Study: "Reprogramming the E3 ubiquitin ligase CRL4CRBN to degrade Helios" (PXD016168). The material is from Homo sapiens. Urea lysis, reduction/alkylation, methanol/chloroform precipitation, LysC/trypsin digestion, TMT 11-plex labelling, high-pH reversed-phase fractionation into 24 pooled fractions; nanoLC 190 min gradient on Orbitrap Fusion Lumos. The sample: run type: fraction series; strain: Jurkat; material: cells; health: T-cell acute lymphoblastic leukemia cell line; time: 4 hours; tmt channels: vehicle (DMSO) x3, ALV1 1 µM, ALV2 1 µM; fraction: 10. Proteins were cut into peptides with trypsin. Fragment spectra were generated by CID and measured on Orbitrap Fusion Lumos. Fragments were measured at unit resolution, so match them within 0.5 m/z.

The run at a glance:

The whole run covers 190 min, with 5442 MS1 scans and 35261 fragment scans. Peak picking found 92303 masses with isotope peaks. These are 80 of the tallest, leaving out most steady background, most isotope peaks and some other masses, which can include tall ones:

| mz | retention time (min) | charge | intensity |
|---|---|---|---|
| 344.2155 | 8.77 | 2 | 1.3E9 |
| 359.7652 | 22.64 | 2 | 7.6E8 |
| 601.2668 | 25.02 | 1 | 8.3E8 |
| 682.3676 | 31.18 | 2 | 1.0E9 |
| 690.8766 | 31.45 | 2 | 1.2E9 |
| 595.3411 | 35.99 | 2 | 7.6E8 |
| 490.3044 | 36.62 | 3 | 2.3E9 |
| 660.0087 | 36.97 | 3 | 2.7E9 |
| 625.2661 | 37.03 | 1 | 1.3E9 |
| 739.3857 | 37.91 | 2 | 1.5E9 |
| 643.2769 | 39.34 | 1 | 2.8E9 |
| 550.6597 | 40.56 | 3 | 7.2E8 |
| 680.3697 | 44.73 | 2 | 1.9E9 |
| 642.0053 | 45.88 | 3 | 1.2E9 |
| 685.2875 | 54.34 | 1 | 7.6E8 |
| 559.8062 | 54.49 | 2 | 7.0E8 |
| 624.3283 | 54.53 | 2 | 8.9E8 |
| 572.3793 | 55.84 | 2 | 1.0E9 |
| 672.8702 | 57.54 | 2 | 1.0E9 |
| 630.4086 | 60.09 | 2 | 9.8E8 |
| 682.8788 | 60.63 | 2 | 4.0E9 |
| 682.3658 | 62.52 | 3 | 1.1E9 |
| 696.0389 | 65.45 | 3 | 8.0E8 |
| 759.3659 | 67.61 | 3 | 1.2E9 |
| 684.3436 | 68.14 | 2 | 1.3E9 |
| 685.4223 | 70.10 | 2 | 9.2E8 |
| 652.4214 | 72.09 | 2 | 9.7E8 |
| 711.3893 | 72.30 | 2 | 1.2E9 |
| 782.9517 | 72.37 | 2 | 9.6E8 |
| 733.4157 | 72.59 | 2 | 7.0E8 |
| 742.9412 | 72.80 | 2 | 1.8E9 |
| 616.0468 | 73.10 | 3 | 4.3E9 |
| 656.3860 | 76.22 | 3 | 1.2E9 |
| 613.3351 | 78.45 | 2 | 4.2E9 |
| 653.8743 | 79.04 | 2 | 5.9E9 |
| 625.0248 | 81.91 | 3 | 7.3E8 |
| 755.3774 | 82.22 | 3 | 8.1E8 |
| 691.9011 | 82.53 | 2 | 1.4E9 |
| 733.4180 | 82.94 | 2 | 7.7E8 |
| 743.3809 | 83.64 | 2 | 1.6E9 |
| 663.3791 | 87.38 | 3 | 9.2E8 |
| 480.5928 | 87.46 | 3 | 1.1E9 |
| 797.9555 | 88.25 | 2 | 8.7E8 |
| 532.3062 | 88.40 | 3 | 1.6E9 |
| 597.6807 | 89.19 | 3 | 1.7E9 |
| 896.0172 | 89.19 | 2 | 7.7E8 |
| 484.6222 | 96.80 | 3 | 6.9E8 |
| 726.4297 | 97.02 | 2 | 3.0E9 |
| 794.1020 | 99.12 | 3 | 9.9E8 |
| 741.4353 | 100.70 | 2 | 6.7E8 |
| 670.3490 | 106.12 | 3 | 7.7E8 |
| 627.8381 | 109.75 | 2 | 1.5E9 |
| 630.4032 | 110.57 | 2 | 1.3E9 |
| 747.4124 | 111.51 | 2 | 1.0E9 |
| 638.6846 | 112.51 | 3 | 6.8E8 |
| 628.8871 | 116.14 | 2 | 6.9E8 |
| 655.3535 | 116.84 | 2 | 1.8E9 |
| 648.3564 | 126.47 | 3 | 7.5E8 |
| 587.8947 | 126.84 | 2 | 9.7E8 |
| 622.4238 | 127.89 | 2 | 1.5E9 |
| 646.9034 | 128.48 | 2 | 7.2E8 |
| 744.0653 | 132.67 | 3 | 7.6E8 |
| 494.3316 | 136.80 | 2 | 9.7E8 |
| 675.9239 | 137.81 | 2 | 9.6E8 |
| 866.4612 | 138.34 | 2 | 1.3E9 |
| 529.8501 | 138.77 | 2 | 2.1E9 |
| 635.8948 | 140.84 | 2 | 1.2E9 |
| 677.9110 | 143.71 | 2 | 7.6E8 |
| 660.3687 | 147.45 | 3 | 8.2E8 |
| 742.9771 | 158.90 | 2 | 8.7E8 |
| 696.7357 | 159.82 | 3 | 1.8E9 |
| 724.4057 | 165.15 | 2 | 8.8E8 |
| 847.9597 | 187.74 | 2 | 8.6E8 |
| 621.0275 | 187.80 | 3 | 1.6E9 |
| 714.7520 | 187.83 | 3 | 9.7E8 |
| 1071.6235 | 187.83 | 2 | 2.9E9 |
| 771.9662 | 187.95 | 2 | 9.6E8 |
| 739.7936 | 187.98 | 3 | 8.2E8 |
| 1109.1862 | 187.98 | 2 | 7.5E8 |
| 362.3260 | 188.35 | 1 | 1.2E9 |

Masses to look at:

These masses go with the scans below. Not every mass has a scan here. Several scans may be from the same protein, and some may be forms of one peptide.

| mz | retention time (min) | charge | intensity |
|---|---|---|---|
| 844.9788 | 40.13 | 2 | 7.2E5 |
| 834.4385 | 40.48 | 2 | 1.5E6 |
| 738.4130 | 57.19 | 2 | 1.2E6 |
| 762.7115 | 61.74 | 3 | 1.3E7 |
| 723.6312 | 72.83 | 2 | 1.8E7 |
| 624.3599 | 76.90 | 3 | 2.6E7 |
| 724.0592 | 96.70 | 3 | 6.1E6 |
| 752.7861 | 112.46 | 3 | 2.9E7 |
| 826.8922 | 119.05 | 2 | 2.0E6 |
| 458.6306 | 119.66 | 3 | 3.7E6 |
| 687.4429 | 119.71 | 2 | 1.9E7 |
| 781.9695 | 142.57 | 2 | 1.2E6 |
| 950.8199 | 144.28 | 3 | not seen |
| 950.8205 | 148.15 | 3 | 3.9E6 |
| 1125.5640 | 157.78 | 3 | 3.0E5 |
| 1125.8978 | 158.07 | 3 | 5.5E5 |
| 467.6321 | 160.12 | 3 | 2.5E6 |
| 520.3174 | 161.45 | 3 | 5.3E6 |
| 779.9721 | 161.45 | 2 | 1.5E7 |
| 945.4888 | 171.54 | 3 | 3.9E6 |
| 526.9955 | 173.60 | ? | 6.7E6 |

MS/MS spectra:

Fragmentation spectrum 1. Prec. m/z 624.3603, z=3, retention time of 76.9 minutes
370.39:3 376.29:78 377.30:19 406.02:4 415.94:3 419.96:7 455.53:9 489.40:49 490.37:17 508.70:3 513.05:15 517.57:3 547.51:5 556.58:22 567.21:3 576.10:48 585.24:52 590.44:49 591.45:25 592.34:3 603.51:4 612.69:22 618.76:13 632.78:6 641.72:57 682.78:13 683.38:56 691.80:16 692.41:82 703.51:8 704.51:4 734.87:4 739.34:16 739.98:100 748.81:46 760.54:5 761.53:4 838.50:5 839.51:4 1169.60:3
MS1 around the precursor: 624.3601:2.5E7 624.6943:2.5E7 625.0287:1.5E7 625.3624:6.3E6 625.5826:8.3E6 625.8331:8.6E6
Rank 1: (tmt)-HISDGVADSGLTLK(tmt)
Match confidence: near certain, 99%
Protein: Mitochondrial Rho GTPase 1 (RHOT1, Q8IXI2)
Fragment assignments: 376.29 (y1); 489.40 (y2); 590.44 (y3); 703.51 (y4); 760.54 (y5); 517.57 (y8^2); 739.34 (b5); 370.39 (b5^2); 838.50 (b6); 419.96 (b6^2); 455.53 (b7^2); 513.05 (b8^2); 556.58 (b9^2); 585.24 (b10^2); 641.72 (b11^2); 691.80 (b12^2); 748.81 (b13^2); 547.51 (b9-18^2); 576.10 (b10-18^2); 682.78 (b12-18^2); 618.76 (precursor-18^3); 377.30 (y1 isotope); 490.37 (y2 isotope); 591.45 (y3 isotope); 704.51 (y4 isotope)

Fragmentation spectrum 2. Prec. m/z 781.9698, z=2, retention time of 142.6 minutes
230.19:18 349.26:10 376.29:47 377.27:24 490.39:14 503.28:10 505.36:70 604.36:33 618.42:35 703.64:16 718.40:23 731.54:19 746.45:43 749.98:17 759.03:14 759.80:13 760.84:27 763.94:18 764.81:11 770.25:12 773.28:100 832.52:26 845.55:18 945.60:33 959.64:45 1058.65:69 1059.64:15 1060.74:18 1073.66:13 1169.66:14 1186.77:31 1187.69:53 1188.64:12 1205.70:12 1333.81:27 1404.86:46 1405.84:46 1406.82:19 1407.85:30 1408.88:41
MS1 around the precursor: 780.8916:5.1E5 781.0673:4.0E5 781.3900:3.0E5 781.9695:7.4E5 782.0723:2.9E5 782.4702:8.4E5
Rank 1: (tmt)-QFQVLVENK(tmt)
Match confidence: toss-up, 45%
Could also be: (tmt)-QFVQLVENK(tmt) (long shot, 5%)
The order of two neighbouring residues is in doubt.
Protein: TBCC domain-containing protein 1 (TBCCD1, Q9NVR7), if the peptide is right
Fragment assignments, assuming the first: 376.29 (y1); 490.39 (y2); 718.40 (y4); 1058.65 (y7); 1205.70 (y8); 505.36 (b2); 845.55 (b5); 1073.66 (b7); 1187.69 (b8); 1169.66 (b8-18); 773.28 (precursor-18^2); 1059.64 (y7 isotope); 1188.64 (b8 isotope)

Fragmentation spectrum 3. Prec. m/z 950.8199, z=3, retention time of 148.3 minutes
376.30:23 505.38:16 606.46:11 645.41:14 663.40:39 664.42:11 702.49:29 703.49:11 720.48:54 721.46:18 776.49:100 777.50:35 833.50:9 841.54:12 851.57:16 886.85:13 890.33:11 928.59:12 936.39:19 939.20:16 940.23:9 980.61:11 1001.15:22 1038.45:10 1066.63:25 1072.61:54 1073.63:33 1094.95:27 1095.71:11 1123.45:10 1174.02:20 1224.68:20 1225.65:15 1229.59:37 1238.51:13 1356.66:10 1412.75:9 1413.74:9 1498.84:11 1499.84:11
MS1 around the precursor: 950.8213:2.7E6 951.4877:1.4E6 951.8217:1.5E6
Rank 1: (tmt)-SM(ox)QALPAQPESLC(cam)IVEMGGTEK(tmt)
Match confidence: near certain, 99%
Protein: Splicing factor 3B subunit 3 (SF3B3, Q15393)
Fragment assignments: 376.30 (y1); 505.38 (y2); 606.46 (y3); 720.48 (y5); 851.57 (y6); 980.61 (y7); 841.54 (y13^2); 890.33 (y14^2); 1038.45 (y17^2); 776.49 (b5); 1072.61 (b8); 1498.84 (b12); 886.85 (b14^2); 936.39 (b15^2); 1123.45 (b19^2); 1174.02 (b20^2); 1238.51 (b21^2); 702.49 (y5-18); 833.50 (y6-18); 645.41 (b4-18 or y4-18); 663.40 (y4 or b4); 1094.95 (y18^2 or b18^2); 703.49 (y5-18 isotope); 721.46 (y5 isotope); 777.50 (b5 isotope); 1073.63 (b8 isotope); 1499.84 (b12 isotope)

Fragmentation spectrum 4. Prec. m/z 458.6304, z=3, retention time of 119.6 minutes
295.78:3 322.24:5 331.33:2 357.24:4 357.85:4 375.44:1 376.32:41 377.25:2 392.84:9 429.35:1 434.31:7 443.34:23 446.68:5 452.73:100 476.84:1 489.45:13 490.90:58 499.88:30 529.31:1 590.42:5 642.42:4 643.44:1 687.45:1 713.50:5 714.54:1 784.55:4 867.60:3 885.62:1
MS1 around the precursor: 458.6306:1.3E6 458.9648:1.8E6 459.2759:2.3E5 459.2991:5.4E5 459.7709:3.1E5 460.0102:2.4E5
Rank 1: (tmt)-GELLAATLK(tmt)
Match confidence: near certain, 99%
Protein: KICSTOR complex protein kaptin (KPTN, Q9Y664)
Fragment assignments: 376.32 (y1); 489.45 (y2); 590.42 (y3); 295.78 (y3^2); 642.42 (b4); 713.50 (b5); 357.24 (b5^2); 784.55 (b6); 392.84 (b6^2); 885.62 (b7); 443.34 (b7^2); 499.88 (b8^2); 867.60 (b7-18); 434.31 (b7-18^2); 490.90 (b8-18^2); 452.73 (precursor-18^3); 377.25 (y1 isotope)

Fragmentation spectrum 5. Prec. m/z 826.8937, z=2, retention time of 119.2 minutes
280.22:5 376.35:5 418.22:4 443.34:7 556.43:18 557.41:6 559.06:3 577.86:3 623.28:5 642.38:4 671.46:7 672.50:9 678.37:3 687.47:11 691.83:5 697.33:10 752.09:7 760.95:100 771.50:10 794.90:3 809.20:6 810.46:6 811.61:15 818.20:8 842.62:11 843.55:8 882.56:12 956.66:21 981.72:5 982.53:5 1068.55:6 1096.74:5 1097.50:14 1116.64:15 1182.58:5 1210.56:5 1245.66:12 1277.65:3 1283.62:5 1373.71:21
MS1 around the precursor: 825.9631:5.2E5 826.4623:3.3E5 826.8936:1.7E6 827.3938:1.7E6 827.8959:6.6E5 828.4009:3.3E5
Rank 1: (tmt)-NVIDGDLC(cam)EQFN
Match confidence: near certain, 99%
Protein: Splicing factor 3B subunit 3 (SF3B3, Q15393)
Fragment assignments: 280.22 (y2); 697.33 (y5); 810.46 (y6); 1097.50 (y9); 1210.56 (y10); 443.34 (b2); 556.43 (b3); 671.46 (b4); 843.55 (b6); 956.66 (b7); 1116.64 (b8); 1245.66 (b9); 1373.71 (b10); 818.20 (precursor-18^2); 557.41 (b3 isotope)

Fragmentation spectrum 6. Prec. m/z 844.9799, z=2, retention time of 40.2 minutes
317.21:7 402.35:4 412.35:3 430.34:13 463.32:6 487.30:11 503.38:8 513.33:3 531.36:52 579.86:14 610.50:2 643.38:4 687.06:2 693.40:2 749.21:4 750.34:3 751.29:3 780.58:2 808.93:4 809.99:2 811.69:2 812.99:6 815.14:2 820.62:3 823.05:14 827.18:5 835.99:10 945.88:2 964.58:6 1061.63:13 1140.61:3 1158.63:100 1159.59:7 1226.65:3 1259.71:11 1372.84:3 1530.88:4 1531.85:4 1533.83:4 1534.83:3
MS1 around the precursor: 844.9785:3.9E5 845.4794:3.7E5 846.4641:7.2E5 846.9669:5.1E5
Rank 1: (tmt)-SLTPPPSSTESK(tmt)
Match confidence: near certain, 99%
Protein: Transcription factor 20 (TCF20, Q9UGU0)
Fragment assignments: 463.32 (y2); 693.40 (y4); 780.58 (y5); 964.58 (y7); 1061.63 (y8); 1158.63 (y9); 579.86 (y9^2); 1259.71 (y10); 1372.84 (y11); 687.06 (y11^2); 317.21 (b1); 430.34 (b2); 531.36 (b3); 1226.65 (b10); 1140.61 (y9-18); 412.35 (b2-18); 513.33 (b3-18); 610.50 (b4-18); 402.35 (a2); 503.38 (a3); 835.99 (precursor-18^2); 1159.59 (y9 isotope)

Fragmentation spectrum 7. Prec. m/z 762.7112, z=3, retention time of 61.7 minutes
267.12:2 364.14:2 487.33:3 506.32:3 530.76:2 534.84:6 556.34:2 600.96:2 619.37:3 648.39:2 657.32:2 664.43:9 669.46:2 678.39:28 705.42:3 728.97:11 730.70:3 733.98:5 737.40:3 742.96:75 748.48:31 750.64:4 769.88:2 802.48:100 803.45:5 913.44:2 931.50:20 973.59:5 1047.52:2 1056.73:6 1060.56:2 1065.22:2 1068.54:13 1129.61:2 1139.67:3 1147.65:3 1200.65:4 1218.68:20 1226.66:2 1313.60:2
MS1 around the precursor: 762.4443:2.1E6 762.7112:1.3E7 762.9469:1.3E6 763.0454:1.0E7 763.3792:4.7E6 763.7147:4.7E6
Rank 1: (tmt)-FEIEPQSSAHEPGGSLSER
Match confidence: near certain, 99%
Protein: Transcription factor 20 (TCF20, Q9UGU0)
Fragment assignments: 648.39 (y6); 705.42 (y7); 802.48 (y8); 931.50 (y9); 1068.54 (y10); 534.84 (y10^2); 1139.67 (y11); 1226.66 (y12); 1313.60 (y13); 657.32 (y13^2); 769.88 (y15^2); 506.32 (b2); 619.37 (b3); 748.48 (b4); 973.59 (b6); 1060.56 (b7); 1147.65 (b8); 1218.68 (b9); 678.39 (b10^2); 742.96 (b11^2); 1056.73 (b18^2); 1129.61 (b8-18); 1200.65 (b9-18); 600.96 (b9-18^2); 669.46 (b10-18^2); 733.98 (b11-18^2); 1047.52 (b18-18^2); 803.45 (y8 isotope)

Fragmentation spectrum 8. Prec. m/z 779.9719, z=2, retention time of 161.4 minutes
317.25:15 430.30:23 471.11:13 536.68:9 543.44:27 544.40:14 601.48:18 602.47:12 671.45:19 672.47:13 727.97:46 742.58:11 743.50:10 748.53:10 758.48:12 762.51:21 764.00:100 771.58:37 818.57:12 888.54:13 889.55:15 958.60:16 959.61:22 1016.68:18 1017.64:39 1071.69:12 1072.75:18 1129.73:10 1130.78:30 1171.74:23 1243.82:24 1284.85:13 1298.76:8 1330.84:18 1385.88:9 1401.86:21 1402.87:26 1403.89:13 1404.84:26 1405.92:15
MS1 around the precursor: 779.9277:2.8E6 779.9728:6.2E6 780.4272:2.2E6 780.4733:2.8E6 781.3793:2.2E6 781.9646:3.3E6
Rank 1: (tmt)-SLIQASELVLTR
Match confidence: near certain, 99%
Protein: KICSTOR complex protein kaptin (KPTN, Q9Y664)
Fragment assignments: 601.48 (y5); 888.54 (y8); 1016.68 (y9); 1129.73 (y10); 317.25 (b1); 430.30 (b2); 543.44 (b3); 671.45 (b4); 742.58 (b5); 958.60 (b7); 1071.69 (b8)

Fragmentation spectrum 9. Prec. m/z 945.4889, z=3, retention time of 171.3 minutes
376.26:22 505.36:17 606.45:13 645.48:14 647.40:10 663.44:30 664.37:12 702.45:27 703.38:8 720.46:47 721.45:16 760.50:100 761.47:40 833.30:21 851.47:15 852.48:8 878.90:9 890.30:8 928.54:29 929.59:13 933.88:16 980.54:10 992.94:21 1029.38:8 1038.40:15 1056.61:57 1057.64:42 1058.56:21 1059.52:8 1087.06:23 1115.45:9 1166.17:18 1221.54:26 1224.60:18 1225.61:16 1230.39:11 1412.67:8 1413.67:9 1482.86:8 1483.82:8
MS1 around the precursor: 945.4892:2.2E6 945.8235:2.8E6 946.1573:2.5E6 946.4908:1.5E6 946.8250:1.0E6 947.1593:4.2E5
Relative to scan 3, the neutral mass is about 15.99 Da lighter. The peaks in common include that scan's y1, y2, y3, y5, y6, y7, y14^2 and y17^2. Moved by the same mass, divided by the ion's charge: scan 3's b5 to 760.50, b8 to 1056.61, b12 to 1482.86, b14^2 to 878.90, b19^2 to 1115.45.
Rank 1: (tmt)-SMQALPAQPESLC(cam)IVEMGGTEK(tmt)
Match confidence: near certain, 99%
Protein: Splicing factor 3B subunit 3 (SF3B3, Q15393)
Fragment assignments: 376.26 (y1); 505.36 (y2); 606.45 (y3); 663.44 (y4); 720.46 (y5); 851.47 (y6); 980.54 (y7); 890.30 (y14^2); 1038.40 (y17^2); 647.40 (b4); 760.50 (b5); 928.54 (b7); 1056.61 (b8); 1482.86 (b12); 878.90 (b14^2); 992.94 (b16^2); 1115.45 (b19^2); 1230.39 (b21^2); 645.48 (y4-18); 702.45 (y5-18); 664.37 (y4 isotope); 721.45 (y5 isotope); 761.47 (b5 isotope); 852.48 (y6 isotope); 929.59 (b7 isotope); 1057.64 (b8 isotope); 1483.82 (b12 isotope)

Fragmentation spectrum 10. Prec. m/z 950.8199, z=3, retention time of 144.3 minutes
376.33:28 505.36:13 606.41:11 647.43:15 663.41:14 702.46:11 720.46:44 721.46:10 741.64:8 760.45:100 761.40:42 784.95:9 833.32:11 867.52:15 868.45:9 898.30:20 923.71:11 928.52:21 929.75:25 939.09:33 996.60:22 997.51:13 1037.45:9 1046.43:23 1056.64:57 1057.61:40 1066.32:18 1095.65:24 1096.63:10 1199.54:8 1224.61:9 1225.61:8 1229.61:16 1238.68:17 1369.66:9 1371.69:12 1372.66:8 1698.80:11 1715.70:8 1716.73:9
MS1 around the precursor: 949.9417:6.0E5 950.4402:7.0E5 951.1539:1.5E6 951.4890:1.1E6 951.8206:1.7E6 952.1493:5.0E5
Same precursor as scan 3, but 4 min earlier. A modification may sit on another residue here, which would move the fragments between the two sites. Shared peaks include that scan's y1, y2, y3 and y5.
Rank 1: (tmt)-SMQALPAQPESLC(cam)IVEM(ox)GGTEK(tmt)
Match confidence: near certain, 99%
Protein: Splicing factor 3B subunit 3 (SF3B3, Q15393)
Fragment assignments: 376.33 (y1); 505.36 (y2); 606.41 (y3); 663.41 (y4); 720.46 (y5); 867.52 (y6); 996.60 (y7); 1095.65 (y8); 741.64 (y11^2); 784.95 (y12^2); 898.30 (y14^2); 1046.43 (y17^2); 647.43 (b4); 760.45 (b5); 928.52 (b7); 1056.64 (b8); 1369.66 (b11); 1066.32 (b17^2); 702.46 (y5-18); 721.46 (y5 isotope); 761.40 (b5 isotope); 868.45 (y6 isotope); 1057.61 (b8 isotope); 1096.63 (y8 isotope)

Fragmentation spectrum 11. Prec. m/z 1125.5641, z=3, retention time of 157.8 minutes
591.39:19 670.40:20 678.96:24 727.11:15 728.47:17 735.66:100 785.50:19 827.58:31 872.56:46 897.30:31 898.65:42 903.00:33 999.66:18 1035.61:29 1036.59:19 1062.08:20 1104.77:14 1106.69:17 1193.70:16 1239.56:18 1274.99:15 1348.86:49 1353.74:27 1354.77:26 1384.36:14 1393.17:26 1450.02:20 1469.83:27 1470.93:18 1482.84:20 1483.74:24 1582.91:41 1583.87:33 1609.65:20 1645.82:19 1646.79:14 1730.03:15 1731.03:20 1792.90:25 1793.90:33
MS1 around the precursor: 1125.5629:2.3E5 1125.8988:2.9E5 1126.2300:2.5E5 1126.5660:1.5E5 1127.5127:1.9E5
Rank 1: (tmt)-GLGEQLATENNLIFYEC(cam)SAYSGHNTK(tmt)
Match confidence: near certain, 99%
Protein: EF-hand calcium-binding domain-containing protein 4B (CRACR2A, Q9BSW2)
Fragment assignments: 591.39 (y3); 728.47 (y4); 785.50 (y5); 872.56 (y6); 1035.61 (y7); 1106.69 (y8); 1193.70 (y9); 1353.74 (y10); 1482.84 (y11); 1645.82 (y12); 1792.90 (y13); 897.30 (y13^2); 1239.56 (y19^2); 1274.99 (y20^2); 827.58 (b6); 898.65 (b7); 999.66 (b8); 678.96 (b11^2); 1469.83 (b12); 735.66 (b12^2); 1582.91 (b13); 1730.03 (b14); 1450.02 (b24^2); 1036.59 (y7 isotope); 1354.77 (y10 isotope); 1470.93 (b12 isotope); 1583.87 (b13 isotope); 1646.79 (y12 isotope); 1731.03 (b14 isotope); 1793.90 (y13 isotope)

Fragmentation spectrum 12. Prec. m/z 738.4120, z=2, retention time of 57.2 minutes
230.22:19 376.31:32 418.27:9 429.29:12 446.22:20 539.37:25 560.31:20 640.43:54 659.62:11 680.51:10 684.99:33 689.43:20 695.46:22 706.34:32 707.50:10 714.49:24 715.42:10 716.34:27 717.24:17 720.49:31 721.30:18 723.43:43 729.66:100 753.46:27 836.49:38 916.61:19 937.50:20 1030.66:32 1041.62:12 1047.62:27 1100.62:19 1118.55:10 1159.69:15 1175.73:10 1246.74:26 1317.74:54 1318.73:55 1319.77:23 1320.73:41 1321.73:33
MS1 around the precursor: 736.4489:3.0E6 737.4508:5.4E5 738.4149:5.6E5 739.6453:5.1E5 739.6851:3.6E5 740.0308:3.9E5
Rank 1: (tmt)-SENYITYK(tmt)
Match confidence: near certain, 99%
Protein: Splicing factor 3B subunit 3 (SF3B3, Q15393)
Fragment assignments: 376.31 (y1); 539.37 (y2); 640.43 (y3); 753.46 (y4); 916.61 (y5); 1030.66 (y6); 1159.69 (y7); 446.22 (b2); 560.31 (b3); 723.43 (b4); 836.49 (b5); 937.50 (b6); 1100.62 (b7); 429.29 (b2-17); 706.34 (b4-17); 418.27 (a2); 729.66 (precursor-18^2); 707.50 (b4-17 isotope)

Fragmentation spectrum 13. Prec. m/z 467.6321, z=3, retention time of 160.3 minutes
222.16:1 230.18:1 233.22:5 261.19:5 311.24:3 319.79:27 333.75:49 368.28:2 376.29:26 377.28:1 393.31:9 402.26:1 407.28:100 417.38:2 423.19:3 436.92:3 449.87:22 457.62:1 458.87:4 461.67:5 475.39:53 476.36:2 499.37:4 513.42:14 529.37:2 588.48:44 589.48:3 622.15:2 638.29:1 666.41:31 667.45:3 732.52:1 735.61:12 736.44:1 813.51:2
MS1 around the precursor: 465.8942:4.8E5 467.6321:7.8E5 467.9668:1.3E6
Rank 1: (tmt)-LWHFLVK(tmt)
Match confidence: near certain, 99%
Protein: DmX-like protein 2 (DMXL2, Q8TDJ6)
Fragment assignments: 376.29 (y1); 475.39 (y2); 588.48 (y3); 735.61 (y4); 368.28 (y4^2); 436.92 (y5^2); 529.37 (b2); 666.41 (b3); 333.75 (b3^2); 813.51 (b4); 407.28 (b4^2); 513.42 (b6^2); 461.67 (precursor-18^3); 377.28 (y1 isotope); 476.36 (y2 isotope); 589.48 (y3 isotope); 667.45 (b3 isotope); 736.44 (y4 isotope)

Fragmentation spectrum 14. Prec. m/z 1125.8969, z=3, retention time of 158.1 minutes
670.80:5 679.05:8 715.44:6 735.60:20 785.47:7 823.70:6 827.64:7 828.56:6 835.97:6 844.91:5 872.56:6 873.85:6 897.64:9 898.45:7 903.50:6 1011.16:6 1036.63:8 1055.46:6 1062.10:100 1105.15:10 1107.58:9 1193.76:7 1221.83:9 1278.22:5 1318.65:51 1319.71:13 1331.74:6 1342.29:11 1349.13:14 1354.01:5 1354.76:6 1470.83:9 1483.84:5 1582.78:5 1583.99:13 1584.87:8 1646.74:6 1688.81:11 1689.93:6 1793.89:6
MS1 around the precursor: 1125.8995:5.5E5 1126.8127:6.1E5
Rank 1: unassigned

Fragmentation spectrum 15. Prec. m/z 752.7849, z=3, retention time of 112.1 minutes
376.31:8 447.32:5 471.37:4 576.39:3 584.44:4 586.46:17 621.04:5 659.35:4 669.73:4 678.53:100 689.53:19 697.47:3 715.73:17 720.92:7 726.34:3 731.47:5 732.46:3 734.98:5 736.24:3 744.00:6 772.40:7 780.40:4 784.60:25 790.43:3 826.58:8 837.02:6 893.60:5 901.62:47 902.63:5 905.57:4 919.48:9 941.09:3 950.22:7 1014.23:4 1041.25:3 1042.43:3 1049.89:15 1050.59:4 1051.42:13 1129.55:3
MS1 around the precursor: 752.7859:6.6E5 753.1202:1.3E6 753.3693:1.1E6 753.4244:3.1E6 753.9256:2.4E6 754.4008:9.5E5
Rank 1: (tmt)-QLILEGK(tmt)DPDLEAK(tmt)
Match confidence: near certain, 99%
Protein: Probable ATP-dependent RNA helicase DDX49 (DDX49, Q9Y6V7)
Fragment assignments: 376.31 (y1); 447.32 (y2); 576.39 (y3); 689.53 (y4); 901.62 (y6); 715.73 (y9^2); 780.40 (y10^2); 837.02 (y11^2); 893.60 (y12^2); 950.22 (y13^2); 471.37 (b2); 584.44 (b3); 697.47 (b4); 826.58 (b5); 621.04 (b7^2); 678.53 (b8^2); 784.60 (b10^2); 905.57 (b12^2); 902.63 (y6 isotope)

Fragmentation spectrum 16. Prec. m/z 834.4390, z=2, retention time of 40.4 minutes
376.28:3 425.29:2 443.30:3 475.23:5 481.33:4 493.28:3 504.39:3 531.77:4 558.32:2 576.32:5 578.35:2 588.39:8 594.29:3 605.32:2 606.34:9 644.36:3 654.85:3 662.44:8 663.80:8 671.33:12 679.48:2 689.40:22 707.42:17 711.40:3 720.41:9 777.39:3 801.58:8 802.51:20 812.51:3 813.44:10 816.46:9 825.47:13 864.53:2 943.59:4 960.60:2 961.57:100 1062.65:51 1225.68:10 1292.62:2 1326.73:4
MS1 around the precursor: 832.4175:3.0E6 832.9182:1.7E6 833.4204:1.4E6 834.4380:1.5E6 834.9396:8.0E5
Rank 1: VEITYTPSDGTQK(tmt)
Match confidence: near certain, 99%
Protein: Isocitrate dehydrogenase [NADP] cytoplasmic (IDH1, O75874)
Fragment assignments: 376.28 (y1); 504.39 (y2); 605.32 (y3); 662.44 (y4); 777.39 (y5); 864.53 (y6); 961.57 (y7); 481.33 (y7^2); 1062.65 (y8); 531.77 (y8^2); 1225.68 (y9); 1326.73 (y10); 663.80 (y10^2); 720.41 (y11^2); 443.30 (b4); 606.34 (b5); 707.42 (b6); 1292.62 (b12); 644.36 (y4-18); 943.59 (y7-18); 654.85 (y10-18^2); 711.40 (y11-18^2); 425.29 (b4-18); 689.40 (b6-18); 578.35 (a5); 679.48 (a6); 825.47 (precursor-18^2)

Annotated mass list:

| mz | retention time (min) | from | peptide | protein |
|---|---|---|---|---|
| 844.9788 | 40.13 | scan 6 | (tmt)-SLTPPPSSTESK(tmt) | TCF20 |
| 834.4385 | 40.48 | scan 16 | VEITYTPSDGTQK(tmt) | IDH1 |
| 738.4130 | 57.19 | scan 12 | (tmt)-SENYITYK(tmt) | SF3B3 |
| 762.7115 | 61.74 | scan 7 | (tmt)-FEIEPQSSAHEPGGSLSER | TCF20 |
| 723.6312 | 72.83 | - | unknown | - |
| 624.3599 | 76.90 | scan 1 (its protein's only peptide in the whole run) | (tmt)-HISDGVADSGLTLK(tmt) | RHOT1 (rests on one peptide) |
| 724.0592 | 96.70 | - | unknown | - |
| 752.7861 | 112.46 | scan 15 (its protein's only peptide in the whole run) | (tmt)-QLILEGK(tmt)DPDLEAK(tmt) | DDX49 (rests on one peptide) |
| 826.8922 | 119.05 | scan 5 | (tmt)-NVIDGDLC(cam)EQFN | SF3B3 |
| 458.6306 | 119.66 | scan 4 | (tmt)-GELLAATLK(tmt) | KPTN |
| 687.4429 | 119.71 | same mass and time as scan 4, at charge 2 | (tmt)-GELLAATLK(tmt) | KPTN |
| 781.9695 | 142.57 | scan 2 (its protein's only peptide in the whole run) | (tmt)-QFQVLVENK(tmt) (only a guess) | TBCCD1, if the peptide is right (rests on one peptide) |
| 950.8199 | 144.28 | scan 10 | (tmt)-SMQALPAQPESLC(cam)IVEM(ox)GGTEK(tmt) | SF3B3 |
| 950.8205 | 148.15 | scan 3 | (tmt)-SM(ox)QALPAQPESLC(cam)IVEMGGTEK(tmt) | SF3B3 |
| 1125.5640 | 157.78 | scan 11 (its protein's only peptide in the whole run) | (tmt)-GLGEQLATENNLIFYEC(cam)SAYSGHNTK(tmt) | CRACR2A (rests on one peptide) |
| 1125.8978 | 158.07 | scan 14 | unknown | - |
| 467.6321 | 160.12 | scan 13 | (tmt)-LWHFLVK(tmt) | DMXL2 |
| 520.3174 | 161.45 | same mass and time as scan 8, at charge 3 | (tmt)-SLIQASELVLTR | KPTN |
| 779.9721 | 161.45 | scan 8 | (tmt)-SLIQASELVLTR | KPTN |
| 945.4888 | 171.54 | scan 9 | (tmt)-SMQALPAQPESLC(cam)IVEMGGTEK(tmt) | SF3B3 |
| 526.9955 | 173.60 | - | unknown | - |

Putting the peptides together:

- Scans 3, 5, 9, 10 and 12: 3 peptides of Splicing factor 3B subunit 3 (SF3B3, Q15393). These scans cover residues 252-259, 629-650 and 1172-1183 of its 1217 residues.
- Scans 4 and 8: 2 peptides of KICSTOR complex protein kaptin (KPTN, Q9Y664). These scans cover residues 39-47 and 396-407 of its 436 residues.
- Scans 6 and 7: 2 peptides of Transcription factor 20 (TCF20, Q9UGU0). These scans cover residues 845-863 and 1669-1680 of its 1960 residues.